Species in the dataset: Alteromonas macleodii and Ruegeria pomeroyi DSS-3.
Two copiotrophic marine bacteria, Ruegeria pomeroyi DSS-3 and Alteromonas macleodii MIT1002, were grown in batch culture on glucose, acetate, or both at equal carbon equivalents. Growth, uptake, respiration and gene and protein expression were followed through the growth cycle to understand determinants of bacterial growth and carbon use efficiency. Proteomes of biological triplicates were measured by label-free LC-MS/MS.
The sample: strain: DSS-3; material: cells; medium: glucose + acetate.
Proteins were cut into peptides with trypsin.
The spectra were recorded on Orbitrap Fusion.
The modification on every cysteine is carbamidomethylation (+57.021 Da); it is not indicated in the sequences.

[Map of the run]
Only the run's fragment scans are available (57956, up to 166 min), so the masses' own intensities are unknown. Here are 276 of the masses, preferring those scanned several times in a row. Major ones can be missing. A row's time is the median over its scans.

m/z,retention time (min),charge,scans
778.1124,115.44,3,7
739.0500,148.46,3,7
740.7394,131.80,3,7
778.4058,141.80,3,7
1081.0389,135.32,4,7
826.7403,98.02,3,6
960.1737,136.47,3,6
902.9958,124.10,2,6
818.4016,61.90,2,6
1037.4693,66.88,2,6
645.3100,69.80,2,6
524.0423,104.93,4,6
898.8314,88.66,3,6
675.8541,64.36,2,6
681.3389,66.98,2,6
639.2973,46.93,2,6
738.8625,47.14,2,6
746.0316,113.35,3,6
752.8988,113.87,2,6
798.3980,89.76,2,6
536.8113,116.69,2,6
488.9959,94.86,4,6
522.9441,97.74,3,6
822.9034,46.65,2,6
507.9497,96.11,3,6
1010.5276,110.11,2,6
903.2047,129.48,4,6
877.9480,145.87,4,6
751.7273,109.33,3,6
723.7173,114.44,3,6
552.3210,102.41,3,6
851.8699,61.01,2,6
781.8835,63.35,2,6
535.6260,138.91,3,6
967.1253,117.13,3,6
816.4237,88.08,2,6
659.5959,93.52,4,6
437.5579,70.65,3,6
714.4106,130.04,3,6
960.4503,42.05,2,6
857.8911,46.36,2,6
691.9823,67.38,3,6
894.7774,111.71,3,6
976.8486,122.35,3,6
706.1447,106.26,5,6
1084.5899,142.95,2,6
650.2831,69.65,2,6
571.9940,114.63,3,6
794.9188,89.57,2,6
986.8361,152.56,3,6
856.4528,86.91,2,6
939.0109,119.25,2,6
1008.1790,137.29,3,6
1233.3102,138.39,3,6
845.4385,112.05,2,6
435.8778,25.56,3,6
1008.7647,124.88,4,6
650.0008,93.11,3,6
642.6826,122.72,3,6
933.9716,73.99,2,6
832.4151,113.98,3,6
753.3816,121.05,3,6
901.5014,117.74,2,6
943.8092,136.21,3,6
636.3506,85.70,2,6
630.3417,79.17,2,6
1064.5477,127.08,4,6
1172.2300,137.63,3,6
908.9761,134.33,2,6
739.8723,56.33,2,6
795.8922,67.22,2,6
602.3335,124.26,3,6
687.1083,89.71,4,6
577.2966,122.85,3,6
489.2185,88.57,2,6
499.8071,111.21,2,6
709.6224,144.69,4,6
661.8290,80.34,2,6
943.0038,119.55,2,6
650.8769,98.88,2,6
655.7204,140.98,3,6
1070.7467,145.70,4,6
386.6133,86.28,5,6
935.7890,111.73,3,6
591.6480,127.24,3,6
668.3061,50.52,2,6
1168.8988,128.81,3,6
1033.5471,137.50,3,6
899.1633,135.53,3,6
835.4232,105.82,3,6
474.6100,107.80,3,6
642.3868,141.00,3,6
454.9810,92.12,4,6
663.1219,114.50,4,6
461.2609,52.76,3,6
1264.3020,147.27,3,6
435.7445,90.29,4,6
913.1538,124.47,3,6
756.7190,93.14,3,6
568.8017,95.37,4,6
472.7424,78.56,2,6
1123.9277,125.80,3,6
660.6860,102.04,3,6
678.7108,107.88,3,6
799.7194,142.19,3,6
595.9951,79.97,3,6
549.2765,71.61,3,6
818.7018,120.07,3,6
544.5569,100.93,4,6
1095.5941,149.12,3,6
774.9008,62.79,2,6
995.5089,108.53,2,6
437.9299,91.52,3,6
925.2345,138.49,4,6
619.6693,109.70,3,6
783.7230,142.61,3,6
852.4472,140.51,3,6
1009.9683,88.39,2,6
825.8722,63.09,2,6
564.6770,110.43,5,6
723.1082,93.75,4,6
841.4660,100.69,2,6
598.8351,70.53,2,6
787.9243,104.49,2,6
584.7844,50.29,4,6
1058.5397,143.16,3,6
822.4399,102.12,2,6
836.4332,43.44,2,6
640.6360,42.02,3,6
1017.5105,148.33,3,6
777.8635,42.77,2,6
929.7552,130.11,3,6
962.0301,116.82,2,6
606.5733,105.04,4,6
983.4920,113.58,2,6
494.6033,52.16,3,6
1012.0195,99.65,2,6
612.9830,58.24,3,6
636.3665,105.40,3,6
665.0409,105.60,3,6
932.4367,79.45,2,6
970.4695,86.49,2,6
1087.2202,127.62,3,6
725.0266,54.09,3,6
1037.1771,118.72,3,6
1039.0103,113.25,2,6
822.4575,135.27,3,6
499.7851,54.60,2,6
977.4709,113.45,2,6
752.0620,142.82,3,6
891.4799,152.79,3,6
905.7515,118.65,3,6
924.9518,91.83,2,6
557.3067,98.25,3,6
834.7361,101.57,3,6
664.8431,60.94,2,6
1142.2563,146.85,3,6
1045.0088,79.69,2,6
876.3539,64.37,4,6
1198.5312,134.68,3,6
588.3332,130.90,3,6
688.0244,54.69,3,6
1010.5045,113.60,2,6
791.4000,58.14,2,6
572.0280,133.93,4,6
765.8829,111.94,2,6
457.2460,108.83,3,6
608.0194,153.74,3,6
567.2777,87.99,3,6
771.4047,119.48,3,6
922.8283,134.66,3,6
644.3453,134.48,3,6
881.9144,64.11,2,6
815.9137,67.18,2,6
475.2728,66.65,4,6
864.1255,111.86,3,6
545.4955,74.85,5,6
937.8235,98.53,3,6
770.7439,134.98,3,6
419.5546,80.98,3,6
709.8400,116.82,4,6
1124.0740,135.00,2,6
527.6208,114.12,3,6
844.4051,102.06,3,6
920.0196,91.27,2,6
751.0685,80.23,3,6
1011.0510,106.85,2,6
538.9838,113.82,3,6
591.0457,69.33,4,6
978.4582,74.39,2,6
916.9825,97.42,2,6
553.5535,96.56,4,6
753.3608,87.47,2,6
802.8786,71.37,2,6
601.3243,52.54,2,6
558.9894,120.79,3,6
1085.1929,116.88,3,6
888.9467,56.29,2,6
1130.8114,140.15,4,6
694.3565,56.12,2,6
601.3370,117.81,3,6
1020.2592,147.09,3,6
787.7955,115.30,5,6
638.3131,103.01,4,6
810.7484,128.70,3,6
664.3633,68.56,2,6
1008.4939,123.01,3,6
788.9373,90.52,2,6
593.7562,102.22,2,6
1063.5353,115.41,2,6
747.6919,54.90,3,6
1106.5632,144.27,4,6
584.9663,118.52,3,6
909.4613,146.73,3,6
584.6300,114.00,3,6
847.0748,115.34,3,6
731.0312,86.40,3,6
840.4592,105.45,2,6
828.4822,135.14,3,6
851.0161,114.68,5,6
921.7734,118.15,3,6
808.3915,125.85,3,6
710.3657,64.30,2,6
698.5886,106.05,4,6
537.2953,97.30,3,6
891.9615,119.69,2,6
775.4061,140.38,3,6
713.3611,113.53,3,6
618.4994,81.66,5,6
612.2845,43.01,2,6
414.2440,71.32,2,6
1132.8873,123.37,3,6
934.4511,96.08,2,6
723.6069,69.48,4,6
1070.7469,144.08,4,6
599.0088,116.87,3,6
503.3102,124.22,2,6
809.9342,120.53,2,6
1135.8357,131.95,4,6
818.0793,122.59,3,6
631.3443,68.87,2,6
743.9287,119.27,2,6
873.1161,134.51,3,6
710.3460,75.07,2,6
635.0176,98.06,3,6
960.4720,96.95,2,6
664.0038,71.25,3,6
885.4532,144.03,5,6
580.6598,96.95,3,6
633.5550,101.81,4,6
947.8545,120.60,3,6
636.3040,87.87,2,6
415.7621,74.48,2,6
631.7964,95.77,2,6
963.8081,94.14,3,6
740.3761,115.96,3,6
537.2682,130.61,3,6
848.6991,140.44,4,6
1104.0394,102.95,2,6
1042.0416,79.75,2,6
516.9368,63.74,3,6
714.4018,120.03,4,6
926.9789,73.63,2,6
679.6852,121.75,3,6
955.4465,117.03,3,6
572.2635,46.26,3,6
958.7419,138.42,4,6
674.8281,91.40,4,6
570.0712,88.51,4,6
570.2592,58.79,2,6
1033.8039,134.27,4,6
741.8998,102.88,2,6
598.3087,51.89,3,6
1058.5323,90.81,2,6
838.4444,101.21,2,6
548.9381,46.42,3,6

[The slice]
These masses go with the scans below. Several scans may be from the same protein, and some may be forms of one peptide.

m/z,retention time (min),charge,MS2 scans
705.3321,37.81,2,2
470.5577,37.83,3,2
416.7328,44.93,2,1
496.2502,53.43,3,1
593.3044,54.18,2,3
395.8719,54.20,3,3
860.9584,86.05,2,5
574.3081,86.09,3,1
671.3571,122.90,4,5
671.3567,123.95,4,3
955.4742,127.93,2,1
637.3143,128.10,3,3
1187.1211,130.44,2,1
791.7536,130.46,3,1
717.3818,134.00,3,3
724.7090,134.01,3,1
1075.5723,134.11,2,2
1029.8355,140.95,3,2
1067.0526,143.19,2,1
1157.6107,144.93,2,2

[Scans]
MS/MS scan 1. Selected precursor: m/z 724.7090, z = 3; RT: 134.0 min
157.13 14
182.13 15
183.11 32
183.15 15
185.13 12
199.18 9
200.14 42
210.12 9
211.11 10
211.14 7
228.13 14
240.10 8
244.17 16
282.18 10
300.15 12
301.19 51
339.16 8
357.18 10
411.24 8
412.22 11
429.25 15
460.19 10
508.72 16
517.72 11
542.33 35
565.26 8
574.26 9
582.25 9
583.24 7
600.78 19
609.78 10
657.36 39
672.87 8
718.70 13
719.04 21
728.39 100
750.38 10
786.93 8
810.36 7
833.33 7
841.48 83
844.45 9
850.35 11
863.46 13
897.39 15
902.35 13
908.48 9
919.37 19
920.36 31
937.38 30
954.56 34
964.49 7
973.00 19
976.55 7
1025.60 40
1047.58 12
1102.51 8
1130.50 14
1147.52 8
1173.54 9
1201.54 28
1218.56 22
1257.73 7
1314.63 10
Possible peptides:
#1 QVEQDLDSPIAILADLQGPK + a sodium ion in place of a proton (+21.982 Da) (site open) [good]
From: Pyruvate kinase (pyk, Q5LMG3)
Annotated peaks: int(IA-CO) = 157.13 | int(PI-CO) = 183.15 | int(IA) = 185.13 | a_2 = 200.14 | b_2-H2O = 210.12 | b_2-NH3 = 211.11 | int(PI) = 211.14 | b_2 = 228.13 | y_2 = 244.17 | int(PIA) = 282.18 | int(LAD) = 300.15 | y_3 = 301.19 | b_3-H2O = 339.16 | b_3 = 357.18 | y_4-H2O = 411.24 | y_4-NH3 = 412.22 | y_4 = 429.25 | y_5 = 542.33 | b_5-H2O = 582.25 | b_5-NH3 = 583.24 | y_6 = 657.36 | prec-H2O(3+) = 718.70 | prec-NH3(3+) = 719.04 | y_7 = 728.39 | y_15(2+) = 786.93 | b_7-NH3 = 833.33 | y_8 = 841.48 | y_16(2+) = 844.45 | b_7 = 850.35 | y_17(2+) = 908.48 | b_8-H2O = 919.37 | b_8-NH3 = 920.36 | b_8 = 937.38 | y_9 = 954.56 | y_18-NH3(2+) = 964.49 | y_18(2+) = 973.00 | y_10 = 1025.60 | b_10-NH3 = 1130.50 | b_10 = 1147.52 | b_11-NH3 = 1201.54 | b_11 = 1218.56 | b_12-NH3 = 1314.63

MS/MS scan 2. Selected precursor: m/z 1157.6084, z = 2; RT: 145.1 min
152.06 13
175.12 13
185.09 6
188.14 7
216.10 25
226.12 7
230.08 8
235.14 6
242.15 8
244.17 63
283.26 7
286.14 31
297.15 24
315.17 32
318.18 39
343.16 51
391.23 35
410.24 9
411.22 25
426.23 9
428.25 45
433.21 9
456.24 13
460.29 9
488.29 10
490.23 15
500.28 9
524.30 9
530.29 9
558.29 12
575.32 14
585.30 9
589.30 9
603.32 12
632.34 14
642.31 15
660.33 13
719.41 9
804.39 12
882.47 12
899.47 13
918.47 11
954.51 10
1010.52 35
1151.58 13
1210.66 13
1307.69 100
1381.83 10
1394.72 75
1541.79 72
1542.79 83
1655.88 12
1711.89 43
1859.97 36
Possible peptides:
#1 LGDGIFGLFSPSIGAYSQIFPK [firm]
From: DoxX (SPO1278, Q5LTY2)
Annotated peaks: int(SP) = 185.09 | int(SQ) = 216.10 | int(GDG) = 230.08 | int(QI) = 242.15 | y_2 = 244.17 | b_3 = 286.14 | a_4 = 315.17 | int(GIF) = 318.18 | b_4 = 343.16 | y_3 = 391.23 | int(PSIGA) = 426.23 | a_5 = 428.25 | b_5 = 456.24 | a_6 = 575.32 | b_6-H2O = 585.30 | int(PSIGAY) = 589.30 | b_6 = 603.32 | a_7 = 632.34 | b_7-H2O = 642.31 | b_7 = 660.33 | y_6 = 719.41 | y_7 = 882.47 | y_9 = 1010.52 | y_11 = 1210.66 | y_12 = 1307.69 | y_13 = 1394.72 | y_14 = 1541.79 | y_14 isotope = 1542.79 | y_16 = 1711.89

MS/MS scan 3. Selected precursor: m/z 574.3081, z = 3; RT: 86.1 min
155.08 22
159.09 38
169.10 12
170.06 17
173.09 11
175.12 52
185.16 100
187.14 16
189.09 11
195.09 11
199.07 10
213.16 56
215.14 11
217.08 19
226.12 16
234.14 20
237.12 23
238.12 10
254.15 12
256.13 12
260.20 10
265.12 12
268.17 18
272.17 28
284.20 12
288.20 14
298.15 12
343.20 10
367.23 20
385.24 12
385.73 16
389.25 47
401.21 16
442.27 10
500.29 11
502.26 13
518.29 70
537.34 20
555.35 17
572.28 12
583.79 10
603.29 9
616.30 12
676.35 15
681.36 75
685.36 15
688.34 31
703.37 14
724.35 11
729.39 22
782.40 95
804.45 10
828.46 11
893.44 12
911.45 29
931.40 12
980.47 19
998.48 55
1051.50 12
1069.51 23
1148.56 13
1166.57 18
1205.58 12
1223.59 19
Possible peptides:
#1 IVATLGPASETYETIR [firm]
From: Pyruvate kinase (pyk, Q5LMG3)
Annotated peaks: int(GP) = 155.08 | int(PA) = 169.10 | int(AT) = 173.09 | y_1 = 175.12 | a_2 = 185.16 | int(TL-CO) = 187.14 | int(SE-CO) = 189.09 | int(SE-H2O) = 199.07 | b_2 = 213.16 | int(TL) = 215.14 | int(SE) = 217.08 | int(GPA) = 226.12 | int(TY-CO) = 237.12 | int(PAS-H2O) = 238.12 | int(PAS) = 256.13 | int(TY) = 265.12 | int(LGP) = 268.17 | b_3 = 284.20 | y_2 = 288.20 | int(ATLG) = 343.20 | b_4-H2O = 367.23 | b_4 = 385.24 | y_3 = 389.25 | y_4-H2O = 500.29 | y_4 = 518.29 | b_6-H2O = 537.34 | b_6 = 555.35 | y_10(2+) = 583.79 | y_11-H2O(2+) = 603.29 | y_5 = 681.36 | y_6 = 782.40 | y_7-H2O = 893.44 | y_7 = 911.45 | y_8-H2O = 980.47 | y_8 = 998.48 | y_9-H2O = 1051.50 | y_9 = 1069.51 | y_10-H2O = 1148.56 | y_10 = 1166.57 | y_11-H2O = 1205.58 | y_11 = 1223.59
Probable co-eluting peptide: SGVEGGQIGHVVFGHVINTEPR/4 at m/z 573.05, with y_2 = 272.17 | y_3 = 401.21 | y_4 = 502.26 | y_5 = 616.30 | y_6 = 729.39 | y_7 = 828.46

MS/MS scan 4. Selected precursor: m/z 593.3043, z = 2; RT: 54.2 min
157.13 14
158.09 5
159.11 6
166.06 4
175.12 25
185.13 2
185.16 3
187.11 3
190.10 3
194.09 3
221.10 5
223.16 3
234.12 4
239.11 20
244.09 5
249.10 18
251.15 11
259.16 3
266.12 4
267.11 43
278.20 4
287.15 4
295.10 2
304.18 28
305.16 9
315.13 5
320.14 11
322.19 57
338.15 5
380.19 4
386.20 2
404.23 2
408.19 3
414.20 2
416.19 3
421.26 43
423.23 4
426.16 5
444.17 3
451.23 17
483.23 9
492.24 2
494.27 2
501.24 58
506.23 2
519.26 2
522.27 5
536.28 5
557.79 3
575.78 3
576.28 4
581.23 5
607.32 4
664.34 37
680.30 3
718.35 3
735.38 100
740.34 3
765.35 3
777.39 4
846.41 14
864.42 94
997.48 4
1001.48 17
Possible peptides:
#1 ALHEAGADVFR [firm]
From: Pyruvate kinase (pyk, Q5LMG3)
Annotated peaks: a_2 = 157.13 | y_1-NH3 = 158.09 | y_1 = 175.12 | b_2 = 185.13 | int(LH-CO) = 223.16 | int(HE-CO) = 239.11 | int(GAD) = 244.09 | int(HE-H2O) = 249.10 | int(LH) = 251.15 | int(HE) = 267.11 | b_3-H2O = 304.18 | int(AGAD) = 315.13 | int(HEA-H2O) = 320.14 | b_3 = 322.19 | int(HEA) = 338.15 | int(LHE) = 380.19 | y_3-NH3 = 404.23 | y_3 = 421.26 | a_4 = 423.23 | b_4 = 451.23 | y_9-H2O(2+) = 492.24 | a_5 = 494.27 | y_9(2+) = 501.24 | y_4-NH3 = 519.26 | b_5 = 522.27 | y_4 = 536.28 | y_10(2+) = 557.79 | y_5 = 607.32 | y_6 = 664.34 | y_7-NH3 = 718.35 | y_7 = 735.38 | b_8 = 765.35 | b_9-H2O = 846.41 | b_9 = 864.42 | y_9 = 1001.48

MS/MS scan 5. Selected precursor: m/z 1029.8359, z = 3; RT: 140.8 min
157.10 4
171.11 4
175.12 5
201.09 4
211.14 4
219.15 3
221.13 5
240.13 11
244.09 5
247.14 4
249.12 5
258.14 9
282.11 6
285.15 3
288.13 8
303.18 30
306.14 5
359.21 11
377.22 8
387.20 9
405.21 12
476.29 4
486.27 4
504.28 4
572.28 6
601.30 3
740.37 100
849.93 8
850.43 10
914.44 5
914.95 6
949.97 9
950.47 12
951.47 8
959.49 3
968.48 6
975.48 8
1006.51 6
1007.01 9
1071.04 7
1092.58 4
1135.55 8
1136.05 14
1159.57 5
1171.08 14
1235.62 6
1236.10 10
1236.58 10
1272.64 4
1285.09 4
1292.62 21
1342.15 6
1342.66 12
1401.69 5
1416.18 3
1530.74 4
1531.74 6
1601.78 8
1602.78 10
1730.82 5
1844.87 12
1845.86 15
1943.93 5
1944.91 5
Possible peptides:
#1 VGTFVNEAEELAEGAAFRLDLDPAPGDAGR [firm]
From: Pyruvate kinase (pyk, Q5LMG3)
Annotated peaks: b_2 = 157.10 | y_1 = 175.12 | int(EA) = 201.09 | int(FV-CO) = 219.15 | int(TF-CO) = 221.13 | b_3-H2O = 240.13 | int(NE) = 244.09 | int(FV) = 247.14 | int(TF) = 249.12 | b_3 = 258.14 | int(GTF-H2O) = 288.13 | y_3 = 303.18 | int(GTF) = 306.14 | a_4 = 377.22 | b_4-H2O = 387.20 | b_4 = 405.21 | a_5 = 476.29 | b_5-H2O = 486.27 | b_5 = 504.28 | y_6 = 572.28 | b_6-NH3 = 601.30 | y_8 = 740.37 | y_17(2+) = 849.93 | y_17(2+) isotope = 850.43 | y_18(2+) = 914.44 | y_19(2+) = 949.97 | y_10-H2O = 950.47 | y_10 = 968.48 | y_20(2+) = 1006.51 | y_20(2+) isotope = 1007.01 | y_21(2+) = 1071.04 | y_22(2+) = 1135.55 | y_22(2+) isotope = 1136.05 | y_23(2+) = 1171.08 | y_25(2+) = 1292.62 | y_26(2+) = 1342.15

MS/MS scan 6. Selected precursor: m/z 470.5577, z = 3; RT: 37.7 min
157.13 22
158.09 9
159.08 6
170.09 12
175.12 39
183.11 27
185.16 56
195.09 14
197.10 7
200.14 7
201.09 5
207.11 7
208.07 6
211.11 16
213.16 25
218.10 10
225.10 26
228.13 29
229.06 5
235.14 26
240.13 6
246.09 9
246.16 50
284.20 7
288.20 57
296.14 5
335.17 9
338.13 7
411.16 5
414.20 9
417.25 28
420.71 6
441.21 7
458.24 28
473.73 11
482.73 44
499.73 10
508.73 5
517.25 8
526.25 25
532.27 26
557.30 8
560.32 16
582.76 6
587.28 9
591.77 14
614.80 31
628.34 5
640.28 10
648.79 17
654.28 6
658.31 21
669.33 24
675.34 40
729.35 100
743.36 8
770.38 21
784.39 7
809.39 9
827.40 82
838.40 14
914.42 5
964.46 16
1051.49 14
Possible peptides:
#1 LNMSHGTHDEIR [firm]
From: Pyruvate kinase (pyk, Q5LMG3)
Annotated peaks: y_1-NH3 = 158.09 | int(GT) = 159.08 | y_1 = 175.12 | int(HG) = 195.09 | int(SH-CO) = 197.10 | a_2 = 200.14 | b_2-NH3 = 211.11 | int(NM-CO) = 218.10 | int(SH) = 225.10 | b_2 = 228.13 | int(NM) = 246.09 | y_2 = 288.20 | int(HGT) = 296.14 | y_5(2+) = 335.17 | int(GTHD) = 411.16 | y_7(2+) = 414.20 | y_3 = 417.25 | y_8-H2O(2+) = 473.73 | y_8(2+) = 482.73 | y_9-H2O(2+) = 517.25 | y_9(2+) = 526.25 | y_4 = 532.27 | y_10-H2O(2+) = 582.76 | y_10(2+) = 591.77 | y_11(2+) = 648.79 | y_5 = 669.33 | y_6 = 770.38 | y_7-H2O = 809.39 | y_7 = 827.40 | y_8 = 964.46 | y_9 = 1051.49
Probable co-eluting peptide: IVAAEPDAR/2 at m/z 471.26, with b_2 = 213.16 | y_2 = 246.16 | b_3 = 284.20 | y_4 = 458.24 | y_5 = 587.28 | y_6 = 658.31 | y_7 = 729.35

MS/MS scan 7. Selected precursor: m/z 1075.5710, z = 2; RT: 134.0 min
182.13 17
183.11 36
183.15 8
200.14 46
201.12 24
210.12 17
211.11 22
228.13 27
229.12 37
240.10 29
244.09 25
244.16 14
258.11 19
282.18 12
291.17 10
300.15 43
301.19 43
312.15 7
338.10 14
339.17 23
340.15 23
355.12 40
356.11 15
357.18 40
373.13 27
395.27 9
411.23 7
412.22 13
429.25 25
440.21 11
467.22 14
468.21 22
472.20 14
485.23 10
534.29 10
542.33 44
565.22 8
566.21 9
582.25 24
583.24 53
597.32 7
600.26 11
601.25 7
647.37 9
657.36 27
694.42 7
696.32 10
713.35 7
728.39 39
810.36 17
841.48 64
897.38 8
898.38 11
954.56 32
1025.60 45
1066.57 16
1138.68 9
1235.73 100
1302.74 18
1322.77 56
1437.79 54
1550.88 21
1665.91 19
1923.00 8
Compared with scan 1, this peptide measures about 21.98 Da lighter. Shared peaks include scan 1's y_3, y_4, y_5, y_6, y_7, y_8, y_9 and y_10.
Possible peptides:
#1 QVEQDLDSPIAILADLQGPK [firm]
From: Pyruvate kinase (pyk, Q5LMG3)
Annotated peaks: a_2 = 200.14 | b_2-H2O = 210.12 | b_2-NH3 = 211.11 | b_2 = 228.13 | int(EQ-H2O) = 240.10 | int(QD) = 244.09 | y_2 = 244.16 | int(EQ) = 258.11 | int(PIA) = 282.18 | y_3 = 301.19 | b_3-H2O = 339.17 | b_3-NH3 = 340.15 | int(EQD-H2O) = 355.12 | b_3 = 357.18 | int(EQD) = 373.13 | int(PIAI) = 395.27 | y_4-H2O = 411.23 | y_4-NH3 = 412.22 | y_4 = 429.25 | b_4-H2O = 467.22 | b_4-NH3 = 468.21 | int(VEQD) = 472.20 | b_4 = 485.23 | y_5 = 542.33 | b_5-H2O = 582.25 | b_5-NH3 = 583.24 | b_5 = 600.26 | y_6 = 657.36 | b_6-NH3 = 696.32 | b_6 = 713.35 | y_7 = 728.39 | b_7-H2O = 810.36 | y_8 = 841.48 | b_8-NH3 = 898.38 | y_9 = 954.56 | y_10 = 1025.60 | prec-H2O(2+) = 1066.57 | y_11 = 1138.68 | y_12 = 1235.73 | y_13 = 1322.77 | y_14 = 1437.79 | y_15 = 1550.88 | y_16 = 1665.91 | y_18 = 1923.00
Probable co-eluting peptide: DLAMAGGAGQGGGAETHEVGGVPFLAQVLSGVSGK/3 at m/z 1075.53, with b_2 = 229.12 | y_3 = 291.17 | b_3 = 300.15 | y_6 = 534.29 | y_7 = 647.37 | y_13 = 1302.74

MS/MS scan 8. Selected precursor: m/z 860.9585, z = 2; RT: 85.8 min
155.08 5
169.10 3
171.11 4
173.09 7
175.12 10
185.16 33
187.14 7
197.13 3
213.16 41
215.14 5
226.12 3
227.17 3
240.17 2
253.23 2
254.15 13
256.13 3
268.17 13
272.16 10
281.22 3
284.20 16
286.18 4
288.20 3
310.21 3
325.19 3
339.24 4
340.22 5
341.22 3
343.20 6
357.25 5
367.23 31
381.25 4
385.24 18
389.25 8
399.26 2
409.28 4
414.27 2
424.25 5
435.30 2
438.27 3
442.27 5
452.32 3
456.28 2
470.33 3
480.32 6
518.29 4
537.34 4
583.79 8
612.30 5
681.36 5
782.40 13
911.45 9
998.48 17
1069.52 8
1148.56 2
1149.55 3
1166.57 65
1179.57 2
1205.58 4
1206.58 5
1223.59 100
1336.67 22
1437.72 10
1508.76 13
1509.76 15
The same neutral mass as scan 3, in a different charge state and at about the same time. The peaks in common include scan 3's y_5, y_6, y_7, y_8, y_9, y_10, y_10(2+) and y_11.
Possible peptides:
#1 IVATLGPASETYETIR [firm]
From: Pyruvate kinase (pyk, Q5LMG3)
Annotated peaks: int(GP) = 155.08 | int(PA) = 169.10 | int(VA) = 171.11 | int(AT) = 173.09 | y_1 = 175.12 | a_2 = 185.16 | int(TL-CO) = 187.14 | int(TL-H2O) = 197.13 | b_2 = 213.16 | int(TL) = 215.14 | int(GPA) = 226.12 | int(VAT-H2O) = 254.15 | int(PAS) = 256.13 | int(LGP) = 268.17 | int(VAT) = 272.16 | b_3 = 284.20 | int(ATL) = 286.18 | y_2 = 288.20 | int(ATLG) = 343.20 | a_4 = 357.25 | b_4-H2O = 367.23 | b_4 = 385.24 | y_3 = 389.25 | b_5-H2O = 480.32 | y_4 = 518.29 | b_6-H2O = 537.34 | y_10(2+) = 583.79 | y_11(2+) = 612.30 | y_5 = 681.36 | y_6 = 782.40 | y_7 = 911.45 | y_8 = 998.48 | y_9 = 1069.52 | y_10-H2O = 1148.56 | y_10 = 1166.57 | y_11-H2O = 1205.58 | y_11-H2O isotope = 1206.58 | y_11 = 1223.59 | y_12 = 1336.67 | y_13 = 1437.72 | y_14 = 1508.76 | y_14 isotope = 1509.76

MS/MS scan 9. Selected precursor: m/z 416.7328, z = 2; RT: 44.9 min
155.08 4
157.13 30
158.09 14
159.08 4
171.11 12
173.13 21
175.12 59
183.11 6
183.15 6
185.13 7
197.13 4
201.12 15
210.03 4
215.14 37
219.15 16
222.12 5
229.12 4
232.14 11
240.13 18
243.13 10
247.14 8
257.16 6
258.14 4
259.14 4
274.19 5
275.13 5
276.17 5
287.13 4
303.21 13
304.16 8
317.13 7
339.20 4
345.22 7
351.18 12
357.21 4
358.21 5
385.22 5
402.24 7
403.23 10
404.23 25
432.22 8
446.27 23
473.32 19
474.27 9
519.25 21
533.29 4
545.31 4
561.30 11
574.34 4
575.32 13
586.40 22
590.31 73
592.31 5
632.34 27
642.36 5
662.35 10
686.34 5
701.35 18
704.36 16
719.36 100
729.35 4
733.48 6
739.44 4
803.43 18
Possible peptides:
#1 LGTDTLGR [good]
#2 LSLDQTR [speculative]
The evidence is split between these peptides.
From: Oligopeptide ABC transporter, permease protein (SPO1212, Q5LU46)
Annotated peaks (first sequence): y_1-NH3 = 158.09 | b_2 = 171.11 | y_1 = 175.12 | y_2 = 232.14 | y_3 = 345.22 | y_7-H2O(2+) = 351.18 | y_4 = 446.27 | y_5 = 561.30 | y_6 = 662.35 | y_7-H2O = 701.35 | y_7 = 719.36
Probable co-eluting peptide: AIEKVETAVER/3 at m/z 415.57, with b_2 = 185.13 | y_2 = 304.16 | y_3 = 403.23 | y_4 = 474.27 | y_5 = 575.32 | y_6 = 704.36 | y_7 = 803.43

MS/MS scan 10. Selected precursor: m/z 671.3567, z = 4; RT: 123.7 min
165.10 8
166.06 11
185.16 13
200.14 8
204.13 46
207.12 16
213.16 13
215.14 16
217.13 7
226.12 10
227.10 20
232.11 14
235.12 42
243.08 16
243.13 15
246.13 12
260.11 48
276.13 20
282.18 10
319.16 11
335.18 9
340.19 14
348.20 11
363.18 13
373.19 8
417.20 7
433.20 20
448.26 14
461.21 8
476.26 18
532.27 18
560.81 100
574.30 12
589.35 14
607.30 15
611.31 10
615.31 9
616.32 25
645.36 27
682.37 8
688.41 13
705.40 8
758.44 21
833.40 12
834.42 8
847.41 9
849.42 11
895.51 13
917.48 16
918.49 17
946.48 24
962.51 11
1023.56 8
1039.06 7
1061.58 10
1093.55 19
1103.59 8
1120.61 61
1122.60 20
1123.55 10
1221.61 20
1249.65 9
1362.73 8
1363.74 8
Possible peptides:
#1 VCLPHPEIFQVLEPGAHLLVNDGK [firm]
From: Pyruvate kinase (pyk, Q5LMG3)
Annotated peaks: int(VL-CO) = 185.16 | y_2 = 204.13 | int(PH-CO) = 207.12 | int(VL) = 213.16 | int(EI-CO) = 215.14 | int(PGA) = 226.12 | int(PE) = 227.10 | a_2 = 232.11 | int(PH) = 235.12 | int(EI) = 243.13 | b_2 = 260.11 | int(FQ) = 276.13 | y_3 = 319.16 | int(PEI) = 340.19 | int(LPH) = 348.20 | int(PGAH) = 363.18 | b_3 = 373.19 | b_7(2+) = 417.20 | y_4 = 433.20 | y_8(2+) = 448.26 | int(PHPE) = 461.21 | int(PGAHL) = 476.26 | y_5 = 532.27 | y_11(2+) = 560.81 | int(PHPEI) = 574.30 | int(PGAHLL) = 589.35 | b_5 = 607.30 | b_10(2+) = 611.31 | int(PEIFQ) = 615.31 | y_12-H2O(2+) = 616.32 | y_6 = 645.36 | y_7 = 758.44 | b_7 = 833.40 | a_8 = 918.49 | b_8 = 946.48 | y_10 = 1023.56 | b_9 = 1093.55 | y_11-NH3 = 1103.59 | y_11 = 1120.61 | b_10 = 1221.61 | y_12 = 1249.65 | y_13 = 1362.73 | y_13 isotope = 1363.74

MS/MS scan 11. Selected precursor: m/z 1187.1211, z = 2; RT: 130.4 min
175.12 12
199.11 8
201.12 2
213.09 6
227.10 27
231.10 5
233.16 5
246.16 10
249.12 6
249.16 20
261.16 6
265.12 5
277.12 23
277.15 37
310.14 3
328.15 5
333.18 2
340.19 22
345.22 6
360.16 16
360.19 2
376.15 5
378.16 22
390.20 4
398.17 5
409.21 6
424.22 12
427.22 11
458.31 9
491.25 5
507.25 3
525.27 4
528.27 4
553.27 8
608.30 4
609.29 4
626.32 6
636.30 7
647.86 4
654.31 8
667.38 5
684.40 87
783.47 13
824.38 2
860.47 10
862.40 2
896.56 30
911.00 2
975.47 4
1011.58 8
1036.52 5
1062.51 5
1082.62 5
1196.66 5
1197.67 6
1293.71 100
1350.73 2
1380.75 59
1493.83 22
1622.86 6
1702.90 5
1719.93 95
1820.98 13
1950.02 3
Possible peptides:
#1 YLFETPELSPNADLVPELVAR [firm]
From: Membrane protein, putative (SPO2749, Q5LPV0)
Annotated peaks: y_1 = 175.12 | int(TP) = 199.11 | int(LS) = 201.12 | int(ET-H2O) = 213.09 | int(PE) = 227.10 | int(ET) = 231.10 | int(LF-CO) = 233.16 | y_2 = 246.16 | int(FE-CO) = 249.12 | a_2 = 249.16 | int(LF) = 261.16 | int(FE) = 277.12 | b_2 = 277.15 | int(ETP-H2O) = 310.14 | int(ETP) = 328.15 | int(PEL) = 340.19 | y_3 = 345.22 | int(FET-H2O) = 360.16 | int(FET) = 378.16 | int(LFE) = 390.20 | int(PNAD) = 398.17 | b_3 = 424.22 | int(PELS) = 427.22 | y_4 = 458.31 | int(LFET) = 491.25 | a_4 = 525.27 | b_4 = 553.27 | a_5 = 626.32 | b_5-H2O = 636.30 | b_5 = 654.31 | y_6-NH3 = 667.38 | y_6 = 684.40 | y_7 = 783.47 | y_16(2+) = 860.47 | b_7-H2O = 862.40 | y_8 = 896.56 | y_17(2+) = 911.00 | b_8-H2O = 975.47 | y_9 = 1011.58 | b_9-H2O = 1062.51 | y_10 = 1082.62 | y_11 = 1196.66 | y_11 isotope = 1197.67 | y_12 = 1293.71 | y_13 = 1380.75 | y_14 = 1493.83 | y_15 = 1622.86 | y_16-NH3 = 1702.90 | y_16 = 1719.93 | y_17 = 1820.98 | y_18 = 1950.02

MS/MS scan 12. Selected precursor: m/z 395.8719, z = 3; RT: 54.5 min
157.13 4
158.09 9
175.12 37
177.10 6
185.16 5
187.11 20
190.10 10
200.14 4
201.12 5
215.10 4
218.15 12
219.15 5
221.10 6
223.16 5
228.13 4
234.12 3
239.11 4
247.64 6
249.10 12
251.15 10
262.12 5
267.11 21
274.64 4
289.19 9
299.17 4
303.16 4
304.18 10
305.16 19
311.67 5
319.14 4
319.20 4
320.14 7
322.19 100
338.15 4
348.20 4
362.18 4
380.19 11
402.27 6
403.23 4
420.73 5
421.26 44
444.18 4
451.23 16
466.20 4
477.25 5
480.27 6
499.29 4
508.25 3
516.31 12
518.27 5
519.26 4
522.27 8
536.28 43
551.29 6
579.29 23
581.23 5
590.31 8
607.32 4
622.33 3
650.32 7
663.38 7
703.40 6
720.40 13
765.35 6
The same neutral mass as scan 4, at another charge and at about the same time. Recurring here: that scan's b_3, b_4, b_5, b_8, y_1, y_3, y_4 and y_5.
Possible peptides:
#1 ALHEAGADVFR [firm]
From: Pyruvate kinase (pyk, Q5LMG3)
Annotated peaks: a_2 = 157.13 | y_1-NH3 = 158.09 | y_1 = 175.12 | int(DV-CO) = 187.11 | int(DV) = 215.10 | int(LH-CO) = 223.16 | int(HE-CO) = 239.11 | int(HE-H2O) = 249.10 | int(LH) = 251.15 | int(HE) = 267.11 | b_3-H2O = 304.18 | y_2-NH3 = 305.16 | int(HEA-H2O) = 320.14 | b_3 = 322.19 | int(HEA) = 338.15 | int(LHE-H2O) = 362.18 | int(LHE) = 380.19 | y_3 = 421.26 | b_4 = 451.23 | y_4-H2O = 518.27 | y_4-NH3 = 519.26 | b_5 = 522.27 | y_4 = 536.28 | a_6 = 551.29 | b_6 = 579.29 | y_5 = 607.32 | a_7 = 622.33 | b_7 = 650.32 | b_8 = 765.35

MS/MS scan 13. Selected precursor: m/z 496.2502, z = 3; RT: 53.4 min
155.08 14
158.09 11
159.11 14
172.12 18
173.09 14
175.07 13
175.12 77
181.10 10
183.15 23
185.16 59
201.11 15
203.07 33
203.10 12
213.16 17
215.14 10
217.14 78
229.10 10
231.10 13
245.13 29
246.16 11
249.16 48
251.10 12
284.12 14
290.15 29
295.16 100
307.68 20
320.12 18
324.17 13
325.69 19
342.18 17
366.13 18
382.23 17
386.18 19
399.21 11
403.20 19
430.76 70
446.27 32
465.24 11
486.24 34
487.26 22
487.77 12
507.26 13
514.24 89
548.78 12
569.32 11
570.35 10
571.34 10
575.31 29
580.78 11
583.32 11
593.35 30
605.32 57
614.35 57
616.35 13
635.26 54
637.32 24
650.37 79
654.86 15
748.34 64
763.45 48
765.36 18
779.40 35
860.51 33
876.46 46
Possible peptides:
#1 DRNQPPGFEATVR [firm]
From: Oligopeptide ABC transporter, permease protein (SPO1212, Q5LU46)
Annotated peaks: y_1-NH3 = 158.09 | y_1 = 175.12 | b_3 = 386.18 | int(RNQ) = 399.21 | y_4 = 446.27 | a_4 = 486.24 | y_9(2+) = 487.26 | b_4 = 514.24 | y_5 = 575.31 | b_7 = 765.36 | y_7 = 779.40 | y_8 = 876.46

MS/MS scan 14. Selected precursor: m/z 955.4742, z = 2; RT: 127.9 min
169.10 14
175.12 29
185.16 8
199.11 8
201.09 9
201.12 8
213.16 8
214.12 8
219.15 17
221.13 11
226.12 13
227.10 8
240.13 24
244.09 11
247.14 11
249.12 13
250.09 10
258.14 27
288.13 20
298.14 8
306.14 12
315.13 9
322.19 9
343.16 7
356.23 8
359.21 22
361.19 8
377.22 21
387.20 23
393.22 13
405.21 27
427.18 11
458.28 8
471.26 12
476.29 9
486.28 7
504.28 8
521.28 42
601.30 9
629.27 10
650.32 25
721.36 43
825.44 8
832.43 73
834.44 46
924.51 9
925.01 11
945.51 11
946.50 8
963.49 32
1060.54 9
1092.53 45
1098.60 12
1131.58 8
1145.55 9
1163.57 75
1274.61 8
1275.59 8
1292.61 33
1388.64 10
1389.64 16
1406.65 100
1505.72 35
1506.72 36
Against scan 5, this peptide measures about 1177.55 Da lighter. Shared peaks include that scan's b_3, b_4, b_5 and y_1.
Possible peptides:
#1 VGTFVNEAEELAEGAAFR [good]
From: Pyruvate kinase (pyk, Q5LMG3)
Annotated peaks: y_1 = 175.12 | int(EA) = 201.09 | int(VN) = 214.12 | int(FV-CO) = 219.15 | int(TF-CO) = 221.13 | b_3-H2O = 240.13 | int(NE) = 244.09 | int(FV) = 247.14 | int(TF) = 249.12 | b_3 = 258.14 | int(GTF-H2O) = 288.13 | int(GTF) = 306.14 | int(NEA) = 315.13 | y_2 = 322.19 | int(VNE) = 343.16 | int(FVN) = 361.19 | a_4 = 377.22 | b_4-H2O = 387.20 | y_3 = 393.22 | b_4 = 405.21 | a_5 = 476.29 | b_5 = 504.28 | y_5 = 521.28 | y_6 = 650.32 | y_7 = 721.36 | y_8 = 834.44 | y_9 = 963.49 | y_10 = 1092.53 | y_11-H2O = 1145.55 | y_11 = 1163.57 | y_12-H2O = 1274.61 | y_12-NH3 = 1275.59 | y_12 = 1292.61 | y_13-H2O = 1388.64 | y_13-H2O isotope = 1389.64 | y_13 = 1406.65 | y_14 = 1505.72 | y_14 isotope = 1506.72

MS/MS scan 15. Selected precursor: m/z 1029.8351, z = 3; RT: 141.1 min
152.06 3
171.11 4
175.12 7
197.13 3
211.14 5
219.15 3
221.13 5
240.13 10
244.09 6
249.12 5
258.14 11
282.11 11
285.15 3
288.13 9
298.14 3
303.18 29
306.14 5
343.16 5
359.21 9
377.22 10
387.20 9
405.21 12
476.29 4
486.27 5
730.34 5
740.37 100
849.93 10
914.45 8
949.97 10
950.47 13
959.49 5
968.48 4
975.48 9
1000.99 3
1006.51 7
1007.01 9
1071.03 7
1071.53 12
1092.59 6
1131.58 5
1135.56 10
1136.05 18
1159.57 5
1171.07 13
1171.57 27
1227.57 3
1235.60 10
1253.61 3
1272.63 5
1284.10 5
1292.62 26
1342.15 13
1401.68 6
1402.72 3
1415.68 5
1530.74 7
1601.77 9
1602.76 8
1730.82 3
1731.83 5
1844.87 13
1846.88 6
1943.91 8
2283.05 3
Same precursor as scan 5 and at about the same time. Recurring here: that scan's y_18(2+), y_19(2+), y_20(2+), y_21(2+), y_22(2+), y_23(2+), y_25(2+) and y_26(2+).
Possible peptides:
#1 VGTFVNEAEELAEGAAFRLDLDPAPGDAGR [firm]
From: Pyruvate kinase (pyk, Q5LMG3)
Annotated peaks: y_1 = 175.12 | int(TF-CO) = 221.13 | b_3-H2O = 240.13 | int(NE) = 244.09 | int(TF) = 249.12 | b_3 = 258.14 | int(GTF-H2O) = 288.13 | y_3 = 303.18 | int(GTF) = 306.14 | int(VNE) = 343.16 | a_4 = 377.22 | b_4-H2O = 387.20 | b_4 = 405.21 | b_5-H2O = 486.27 | b_7-NH3 = 730.34 | y_8 = 740.37 | y_17(2+) = 849.93 | y_18(2+) = 914.45 | y_19(2+) = 949.97 | y_10-H2O = 950.47 | y_10 = 968.48 | y_20(2+) = 1006.51 | y_20(2+) isotope = 1007.01 | y_21(2+) = 1071.03 | y_21(2+) isotope = 1071.53 | y_22(2+) = 1135.56 | y_22(2+) isotope = 1136.05 | y_23(2+) = 1171.07 | b_11-H2O = 1171.57 | y_24(2+) = 1235.60 | y_25-NH3(2+) = 1284.10 | y_25(2+) = 1292.62 | y_26(2+) = 1342.15 | y_27(2+) = 1415.68

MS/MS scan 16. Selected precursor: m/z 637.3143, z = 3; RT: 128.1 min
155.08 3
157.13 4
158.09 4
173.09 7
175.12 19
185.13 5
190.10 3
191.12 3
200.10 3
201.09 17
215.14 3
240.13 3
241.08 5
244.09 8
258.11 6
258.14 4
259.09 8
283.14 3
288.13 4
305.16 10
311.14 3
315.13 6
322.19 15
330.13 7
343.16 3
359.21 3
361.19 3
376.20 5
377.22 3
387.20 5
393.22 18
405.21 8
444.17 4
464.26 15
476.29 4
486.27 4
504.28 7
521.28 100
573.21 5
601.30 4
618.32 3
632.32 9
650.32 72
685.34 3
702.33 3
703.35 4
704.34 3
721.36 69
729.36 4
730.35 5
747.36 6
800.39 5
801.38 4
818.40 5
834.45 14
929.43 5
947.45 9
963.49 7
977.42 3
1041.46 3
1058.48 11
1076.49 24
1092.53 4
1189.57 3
The same neutral mass as scan 14, in a different charge state and at about the same time. The peaks in common include scan 14's y_2, y_3, y_5, y_6, y_7, y_8, y_9 and y_10.
Possible peptides:
#1 VGTFVNEAEELAEGAAFR [firm]
From: Pyruvate kinase (pyk, Q5LMG3)
Annotated peaks: int(LA-CO) = 157.13 | y_1-NH3 = 158.09 | int(EA-CO) = 173.09 | y_1 = 175.12 | int(LA) = 185.13 | int(GAA) = 200.10 | int(EA) = 201.09 | b_3-H2O = 240.13 | int(EE-H2O) = 241.08 | int(NE) = 244.09 | int(AEG) = 258.11 | b_3 = 258.14 | int(EE) = 259.09 | y_2-NH3 = 305.16 | int(NEA) = 315.13 | y_2 = 322.19 | int(EAE) = 330.13 | int(VNE) = 343.16 | y_7(2+) = 361.19 | y_3-NH3 = 376.20 | a_4 = 377.22 | b_4-H2O = 387.20 | y_3 = 393.22 | b_4 = 405.21 | int(NEAE) = 444.17 | y_4 = 464.26 | a_5 = 476.29 | b_5-H2O = 486.27 | b_5 = 504.28 | y_5 = 521.28 | b_6-NH3 = 601.30 | b_6 = 618.32 | y_6-H2O = 632.32 | y_6 = 650.32 | y_7-H2O = 703.35 | y_7 = 721.36 | b_7-H2O = 729.36 | b_7-NH3 = 730.35 | b_7 = 747.36 | b_8-H2O = 800.39 | b_8-NH3 = 801.38 | b_8 = 818.40 | y_8 = 834.45 | b_9-H2O = 929.43 | b_9 = 947.45 | y_9 = 963.49 | b_10-H2O = 1058.48 | b_10 = 1076.49 | y_10 = 1092.53 | b_11 = 1189.57

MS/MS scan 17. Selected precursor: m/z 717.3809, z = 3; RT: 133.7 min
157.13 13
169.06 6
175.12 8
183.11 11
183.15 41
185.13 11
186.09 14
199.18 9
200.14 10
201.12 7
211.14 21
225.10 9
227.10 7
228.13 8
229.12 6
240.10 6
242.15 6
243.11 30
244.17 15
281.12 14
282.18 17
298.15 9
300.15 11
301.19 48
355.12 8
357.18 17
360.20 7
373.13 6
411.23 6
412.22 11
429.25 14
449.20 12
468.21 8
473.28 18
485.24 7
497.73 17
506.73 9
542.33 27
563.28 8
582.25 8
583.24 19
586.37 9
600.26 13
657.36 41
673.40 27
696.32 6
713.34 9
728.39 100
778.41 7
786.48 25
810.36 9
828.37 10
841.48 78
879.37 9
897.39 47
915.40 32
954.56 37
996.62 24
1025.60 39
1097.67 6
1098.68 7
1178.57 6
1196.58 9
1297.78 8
The same neutral mass as scan 7, in a different charge state and at about the same time. Recurring here: scan 7's y_3, y_4, y_5, y_6, y_7, y_8, y_9 and y_10.
Possible peptides:
#1 QVEQDLDSPIAILADLQGPK [firm]
From: Pyruvate kinase (pyk, Q5LMG3)
Annotated peaks: int(IA-CO) = 157.13 | int(PI-CO) = 183.15 | int(IA) = 185.13 | a_2 = 200.14 | int(VE-CO) = 201.12 | int(PI) = 211.14 | b_2 = 228.13 | int(VE) = 229.12 | int(LQ) = 242.15 | y_2 = 244.17 | int(PIA) = 282.18 | int(LAD) = 300.15 | y_3 = 301.19 | int(EQD-H2O) = 355.12 | b_3 = 357.18 | int(EQD) = 373.13 | y_4-H2O = 411.23 | y_4-NH3 = 412.22 | y_4 = 429.25 | b_4-NH3 = 468.21 | b_4 = 485.24 | y_5 = 542.33 | b_5-H2O = 582.25 | b_5-NH3 = 583.24 | b_5 = 600.26 | y_6 = 657.36 | b_6-NH3 = 696.32 | b_6 = 713.34 | y_7 = 728.39 | b_7-H2O = 810.36 | b_7 = 828.37 | y_8 = 841.48 | b_8-H2O = 897.39 | b_8 = 915.40 | y_9 = 954.56 | y_10 = 1025.60 | b_11-H2O = 1178.57 | b_11 = 1196.58
Probable co-eluting peptide: ANGMPELHSLTPILSILQGR/3 at m/z 716.39, with y_1 = 175.12 | b_2 = 186.09 | b_3 = 243.11 | y_3 = 360.20 | y_4 = 473.28 | y_5 = 586.37 | y_6 = 673.40 | y_7 = 786.48 | y_9 = 996.62 | y_10 = 1097.67 | y_12 = 1297.78

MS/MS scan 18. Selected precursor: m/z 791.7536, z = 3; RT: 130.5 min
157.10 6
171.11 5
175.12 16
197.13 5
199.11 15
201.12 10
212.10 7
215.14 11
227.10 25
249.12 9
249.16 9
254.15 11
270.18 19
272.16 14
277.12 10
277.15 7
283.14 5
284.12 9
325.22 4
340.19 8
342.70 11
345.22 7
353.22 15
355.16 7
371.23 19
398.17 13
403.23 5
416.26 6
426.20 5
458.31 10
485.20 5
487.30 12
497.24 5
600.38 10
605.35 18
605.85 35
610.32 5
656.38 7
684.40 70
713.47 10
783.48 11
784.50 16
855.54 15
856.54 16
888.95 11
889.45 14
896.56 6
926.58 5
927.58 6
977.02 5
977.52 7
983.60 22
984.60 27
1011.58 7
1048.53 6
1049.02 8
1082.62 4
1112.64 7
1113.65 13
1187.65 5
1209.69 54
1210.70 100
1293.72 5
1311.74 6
Same neutral mass as scan 11, at another charge and at about the same time. Shared peaks include scan 11's y_3, y_4, y_6, y_7, y_8, y_9, y_10 and y_12.
Possible peptides:
#1 YLFETPELSPNADLVPELVAR [good]
From: Membrane protein, putative (SPO2749, Q5LPV0)
Annotated peaks: y_1 = 175.12 | a_2 = 249.16 | b_2 = 277.15 | y_6(2+) = 342.70 | y_3 = 345.22 | y_4 = 458.31 | y_6 = 684.40 | y_7 = 783.48 | y_8 = 896.56 | y_9 = 1011.58 | y_10 = 1082.62 | y_12 = 1293.72
Probable co-eluting peptide: VGLTPEGAAALIAAGLR/2 at m/z 790.46, with b_2 = 157.10 | b_3 = 270.18 | b_4 = 371.23 | y_4 = 416.26 | y_5 = 487.30 | y_6 = 600.38 | y_7 = 713.47 | y_9 = 855.54 | y_10 = 926.58 | y_11 = 983.60 | y_12 = 1112.64 | y_13 = 1209.69

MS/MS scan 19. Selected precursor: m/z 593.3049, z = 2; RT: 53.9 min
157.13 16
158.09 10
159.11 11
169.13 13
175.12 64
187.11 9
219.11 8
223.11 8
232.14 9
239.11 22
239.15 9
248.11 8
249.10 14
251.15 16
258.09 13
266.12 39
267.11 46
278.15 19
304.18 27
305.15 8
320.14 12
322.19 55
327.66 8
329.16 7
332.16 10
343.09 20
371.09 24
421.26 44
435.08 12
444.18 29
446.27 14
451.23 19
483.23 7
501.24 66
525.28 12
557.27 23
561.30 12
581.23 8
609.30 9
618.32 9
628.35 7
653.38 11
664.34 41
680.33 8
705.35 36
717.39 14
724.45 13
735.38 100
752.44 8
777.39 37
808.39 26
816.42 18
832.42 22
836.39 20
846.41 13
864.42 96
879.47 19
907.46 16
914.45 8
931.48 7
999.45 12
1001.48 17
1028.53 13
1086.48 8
Same precursor as scan 4 and at about the same time. The peaks in common include that scan's b_4, b_9, y_1, y_3, y_6, y_7, y_9 and y_9(2+).
Possible peptides:
#1 ALHEAGADVFR [firm]
From: Pyruvate kinase (pyk, Q5LMG3)
Annotated peaks: a_2 = 157.13 | y_1-NH3 = 158.09 | y_1 = 175.12 | int(HE-CO) = 239.11 | int(HE-H2O) = 249.10 | int(LH) = 251.15 | int(HE) = 267.11 | b_3-H2O = 304.18 | b_3 = 322.19 | y_3 = 421.26 | b_4 = 451.23 | y_9(2+) = 501.24 | y_6 = 664.34 | y_7 = 735.38 | b_9-H2O = 846.41 | b_9 = 864.42 | y_9 = 1001.48
Probable co-eluting peptide: VSYMSGDVATR/2 at m/z 593.28, with b_2 = 187.11 | y_4 = 446.27 | y_5 = 561.30 | y_6 = 618.32 | y_7 = 705.35 | y_8 = 836.39 | y_9 = 999.45 | y_10 = 1086.48

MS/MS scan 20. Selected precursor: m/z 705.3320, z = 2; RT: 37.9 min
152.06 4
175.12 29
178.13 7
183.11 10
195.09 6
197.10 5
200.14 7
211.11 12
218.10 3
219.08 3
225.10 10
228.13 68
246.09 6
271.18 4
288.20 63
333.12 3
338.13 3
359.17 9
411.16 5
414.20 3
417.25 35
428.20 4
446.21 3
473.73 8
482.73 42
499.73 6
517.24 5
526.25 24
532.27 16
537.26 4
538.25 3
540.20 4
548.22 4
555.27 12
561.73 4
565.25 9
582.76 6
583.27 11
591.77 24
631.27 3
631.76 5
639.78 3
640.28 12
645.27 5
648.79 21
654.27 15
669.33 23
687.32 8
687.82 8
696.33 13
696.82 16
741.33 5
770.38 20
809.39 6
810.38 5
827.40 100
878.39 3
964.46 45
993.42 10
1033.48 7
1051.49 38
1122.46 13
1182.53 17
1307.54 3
Same neutral mass as scan 6, at another charge and at about the same time. Recurring here: scan 6's y_7, y_7(2+), y_8, y_8(2+), y_9, y_9(2+), y_10(2+) and y_11(2+).
Possible peptides:
#1 LNMSHGTHDEIR [firm]
From: Pyruvate kinase (pyk, Q5LMG3)
Annotated peaks: y_1 = 175.12 | int(HG) = 195.09 | int(SH-CO) = 197.10 | a_2 = 200.14 | b_2-NH3 = 211.11 | int(NM-CO) = 218.10 | int(MS) = 219.08 | int(SH) = 225.10 | b_2 = 228.13 | int(NM) = 246.09 | y_2-NH3 = 271.18 | y_2 = 288.20 | int(NMS) = 333.12 | b_3 = 359.17 | int(GTHD) = 411.16 | y_7(2+) = 414.20 | y_3 = 417.25 | b_4-H2O = 428.20 | b_4 = 446.21 | y_8-H2O(2+) = 473.73 | y_8(2+) = 482.73 | y_9-H2O(2+) = 517.24 | y_9(2+) = 526.25 | y_4 = 532.27 | a_5 = 555.27 | b_10(2+) = 561.73 | b_5-H2O = 565.25 | y_10-H2O(2+) = 582.76 | b_5 = 583.27 | y_10(2+) = 591.77 | y_11-H2O(2+) = 639.78 | b_6 = 640.28 | y_11(2+) = 648.79 | y_5 = 669.33 | prec-H2O(2+) = 696.33 | prec-NH3(2+) = 696.82 | b_7 = 741.33 | y_6 = 770.38 | y_7-H2O = 809.39 | y_7-NH3 = 810.38 | y_7 = 827.40 | b_8 = 878.39 | y_8 = 964.46 | b_9 = 993.42 | y_9-H2O = 1033.48 | y_9 = 1051.49 | b_10 = 1122.46 | y_10 = 1182.53

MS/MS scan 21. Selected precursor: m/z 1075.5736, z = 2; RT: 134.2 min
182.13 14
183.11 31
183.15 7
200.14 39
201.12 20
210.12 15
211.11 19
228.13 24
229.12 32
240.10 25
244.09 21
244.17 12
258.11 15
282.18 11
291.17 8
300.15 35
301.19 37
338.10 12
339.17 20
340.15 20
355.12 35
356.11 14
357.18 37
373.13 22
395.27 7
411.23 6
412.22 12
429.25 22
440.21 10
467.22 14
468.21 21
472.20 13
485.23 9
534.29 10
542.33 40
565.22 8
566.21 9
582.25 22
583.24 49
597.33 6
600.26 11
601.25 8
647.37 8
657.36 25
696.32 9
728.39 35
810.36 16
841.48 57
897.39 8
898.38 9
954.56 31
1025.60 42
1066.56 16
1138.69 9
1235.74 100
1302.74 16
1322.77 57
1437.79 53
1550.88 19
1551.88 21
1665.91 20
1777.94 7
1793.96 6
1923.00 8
The same precursor as scan 7 and at about the same time. The peaks in common include scan 7's y_10, y_11, y_12, y_13, y_14, y_15, y_16 and y_18.
Possible peptides:
#1 QVEQDLDSPIAILADLQGPK [firm]
From: Pyruvate kinase (pyk, Q5LMG3)
Annotated peaks: a_2 = 200.14 | b_2-H2O = 210.12 | b_2-NH3 = 211.11 | b_2 = 228.13 | int(EQ-H2O) = 240.10 | int(QD) = 244.09 | y_2 = 244.17 | int(EQ) = 258.11 | int(PIA) = 282.18 | y_3 = 301.19 | b_3-H2O = 339.17 | b_3-NH3 = 340.15 | int(EQD-H2O) = 355.12 | b_3 = 357.18 | int(EQD) = 373.13 | int(PIAI) = 395.27 | y_4-H2O = 411.23 | y_4-NH3 = 412.22 | y_4 = 429.25 | b_4-H2O = 467.22 | b_4-NH3 = 468.21 | int(VEQD) = 472.20 | b_4 = 485.23 | y_5 = 542.33 | b_5-H2O = 582.25 | b_5-NH3 = 583.24 | b_5 = 600.26 | y_6 = 657.36 | b_6-NH3 = 696.32 | y_7 = 728.39 | b_7-H2O = 810.36 | y_8 = 841.48 | b_8-NH3 = 898.38 | y_9 = 954.56 | y_10 = 1025.60 | prec-H2O(2+) = 1066.56 | y_11 = 1138.69 | y_12 = 1235.74 | y_13 = 1322.77 | y_14 = 1437.79 | y_15 = 1550.88 | y_15 isotope = 1551.88 | y_16 = 1665.91 | y_17 = 1793.96 | y_18 = 1923.00
Probable co-eluting peptide: DLAMAGGAGQGGGAETHEVGGVPFLAQVLSGVSGK/3 at m/z 1075.53, with b_2 = 229.12 | y_3 = 291.17 | b_3 = 300.15 | y_6 = 534.29 | y_7 = 647.37 | y_13 = 1302.74

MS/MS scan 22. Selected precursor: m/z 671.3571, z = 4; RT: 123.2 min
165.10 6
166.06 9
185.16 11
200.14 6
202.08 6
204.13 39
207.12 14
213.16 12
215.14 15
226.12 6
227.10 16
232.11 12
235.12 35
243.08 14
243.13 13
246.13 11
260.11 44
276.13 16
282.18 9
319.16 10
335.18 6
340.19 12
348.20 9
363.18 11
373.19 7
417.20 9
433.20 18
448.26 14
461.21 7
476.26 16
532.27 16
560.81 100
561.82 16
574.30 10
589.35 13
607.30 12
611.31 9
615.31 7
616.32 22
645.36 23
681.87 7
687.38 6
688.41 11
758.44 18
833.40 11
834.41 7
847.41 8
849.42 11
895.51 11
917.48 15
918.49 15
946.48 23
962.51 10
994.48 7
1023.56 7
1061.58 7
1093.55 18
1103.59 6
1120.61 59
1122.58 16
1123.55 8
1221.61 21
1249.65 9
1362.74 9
Same precursor as scan 10. The peaks in common include that scan's y_6, y_7, y_8(2+), y_10, y_11, y_11(2+), y_12 and y_13.
Possible peptides:
#1 VCLPHPEIFQVLEPGAHLLVNDGK [firm]
From: Pyruvate kinase (pyk, Q5LMG3)
Annotated peaks: int(VL-CO) = 185.16 | y_2 = 204.13 | int(PH-CO) = 207.12 | int(VL) = 213.16 | int(EI-CO) = 215.14 | int(PGA) = 226.12 | int(PE) = 227.10 | a_2 = 232.11 | int(PH) = 235.12 | int(EI) = 243.13 | b_2 = 260.11 | int(FQ) = 276.13 | y_3 = 319.16 | int(PEI) = 340.19 | int(LPH) = 348.20 | int(PGAH) = 363.18 | b_3 = 373.19 | b_7(2+) = 417.20 | y_4 = 433.20 | y_8(2+) = 448.26 | int(PHPE) = 461.21 | int(PGAHL) = 476.26 | y_5 = 532.27 | y_11(2+) = 560.81 | int(PHPEI) = 574.30 | int(PGAHLL) = 589.35 | b_5 = 607.30 | b_10(2+) = 611.31 | int(PEIFQ) = 615.31 | y_12-H2O(2+) = 616.32 | y_6 = 645.36 | y_13(2+) = 681.87 | y_7 = 758.44 | b_7 = 833.40 | a_8 = 918.49 | b_8 = 946.48 | y_10 = 1023.56 | b_9 = 1093.55 | y_11-NH3 = 1103.59 | y_11 = 1120.61 | b_10 = 1221.61 | y_12 = 1249.65 | y_13 = 1362.74

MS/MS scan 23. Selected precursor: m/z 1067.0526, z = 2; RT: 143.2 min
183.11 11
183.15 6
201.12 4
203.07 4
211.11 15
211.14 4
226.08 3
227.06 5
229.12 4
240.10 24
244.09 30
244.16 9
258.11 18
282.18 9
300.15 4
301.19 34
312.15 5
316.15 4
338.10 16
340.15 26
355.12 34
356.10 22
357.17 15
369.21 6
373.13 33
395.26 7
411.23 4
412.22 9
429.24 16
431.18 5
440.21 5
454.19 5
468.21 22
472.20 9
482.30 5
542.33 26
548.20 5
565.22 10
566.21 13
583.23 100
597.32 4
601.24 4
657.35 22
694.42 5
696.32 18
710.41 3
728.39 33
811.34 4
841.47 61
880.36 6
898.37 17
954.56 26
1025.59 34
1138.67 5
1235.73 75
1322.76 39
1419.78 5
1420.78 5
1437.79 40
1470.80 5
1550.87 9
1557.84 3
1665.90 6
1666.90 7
Relative to scan 17, the neutral mass is about 17.03 Da lighter. Shared peaks include scan 17's y_3, y_4, y_5, y_6, y_7, y_8, y_9 and y_10. Moved by the same mass: that scan's b_2 to 211.11, b_3 to 340.15, b_4 to 468.21, b_5 to 583.23, b_6 to 696.32.
Possible peptides:
#1 [Gln->pyro-Glu]-QVEQDLDSPIAILADLQGPK [firm]
From: Pyruvate kinase (pyk, Q5LMG3)
Annotated peaks: a_2 = 183.11 | int(PI-CO) = 183.15 | int(VE-CO) = 201.12 | int(DS) = 203.07 | b_2 = 211.11 | int(PI) = 211.14 | int(VE) = 229.12 | int(EQ-H2O) = 240.10 | int(QD) = 244.09 | y_2 = 244.16 | int(EQ) = 258.11 | int(PIA) = 282.18 | int(LAD) = 300.15 | y_3 = 301.19 | a_3 = 312.15 | int(LDS) = 316.15 | b_3 = 340.15 | int(EQD-H2O) = 355.12 | int(VEQ) = 357.17 | int(SPIA) = 369.21 | int(EQD) = 373.13 | int(PIAI) = 395.26 | y_4-H2O = 411.23 | y_4-NH3 = 412.22 | y_4 = 429.24 | int(DLDS) = 431.18 | a_4 = 440.21 | b_4 = 468.21 | int(VEQD) = 472.20 | y_5 = 542.33 | b_5-H2O = 565.22 | b_5-NH3 = 566.21 | b_5 = 583.23 | y_6 = 657.35 | b_6 = 696.32 | y_7 = 728.39 | b_7 = 811.34 | y_8 = 841.47 | b_8-H2O = 880.36 | b_8 = 898.37 | y_9 = 954.56 | y_10 = 1025.59 | y_11 = 1138.67 | y_12 = 1235.73 | y_13 = 1322.76 | y_14-H2O = 1419.78 | y_14-H2O isotope = 1420.78 | y_14 = 1437.79 | y_15 = 1550.87 | y_16 = 1665.90 | y_16 isotope = 1666.90

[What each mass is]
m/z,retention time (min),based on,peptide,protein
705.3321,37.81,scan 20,LNMSHGTHDEIR,pyk
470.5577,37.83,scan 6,LNMSHGTHDEIR,pyk
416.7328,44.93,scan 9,LGTDTLGR,"Oligopeptide ABC transporter, permease protein (Q5LU46)"
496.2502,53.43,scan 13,DRNQPPGFEATVR,"Oligopeptide ABC transporter, permease protein (Q5LU46)"
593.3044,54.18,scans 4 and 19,ALHEAGADVFR,pyk
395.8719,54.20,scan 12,ALHEAGADVFR,pyk
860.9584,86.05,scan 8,IVATLGPASETYETIR,pyk
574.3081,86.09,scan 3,IVATLGPASETYETIR,pyk
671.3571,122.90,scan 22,VCLPHPEIFQVLEPGAHLLVNDGK,pyk
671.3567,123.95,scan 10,VCLPHPEIFQVLEPGAHLLVNDGK,pyk
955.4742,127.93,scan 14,VGTFVNEAEELAEGAAFR,pyk
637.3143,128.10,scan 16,VGTFVNEAEELAEGAAFR,pyk
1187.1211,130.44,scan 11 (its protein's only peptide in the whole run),YLFETPELSPNADLVPELVAR,"Membrane protein, putative (Q5LPV0) (rests on one peptide)"
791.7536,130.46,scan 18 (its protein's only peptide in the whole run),YLFETPELSPNADLVPELVAR,"Membrane protein, putative (Q5LPV0) (rests on one peptide)"
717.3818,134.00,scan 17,QVEQDLDSPIAILADLQGPK,pyk
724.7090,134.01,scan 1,QVEQDLDSPIAILADLQGPK with a sodium ion in place of a proton (+21.982 Da); the site is not settled,pyk
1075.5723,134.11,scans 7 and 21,QVEQDLDSPIAILADLQGPK,pyk
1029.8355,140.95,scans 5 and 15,VGTFVNEAEELAEGAAFRLDLDPAPGDAGR,pyk
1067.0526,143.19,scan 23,[Gln->pyro-Glu]-QVEQDLDSPIAILADLQGPK,pyk
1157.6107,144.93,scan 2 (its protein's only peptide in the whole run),LGDGIFGLFSPSIGAYSQIFPK,DoxX (Q5LTY2) (rests on one peptide)

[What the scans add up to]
- Scans 1, 3, 4, 5, 6, 7, 8, 10, 12, 14, 15, 16, 17, 19, 20, 21, 22 and 23: 7 peptides of Pyruvate kinase (pyk, Q5LMG3). These scans cover residues 9-47, 55-74 and 77-130 of its 481 residues.
- Scans 9 and 13: 2 peptides of Oligopeptide ABC transporter, permease protein (SPO1212, Q5LU46). These scans cover residues 54-66 and 80-87 of its 300 residues.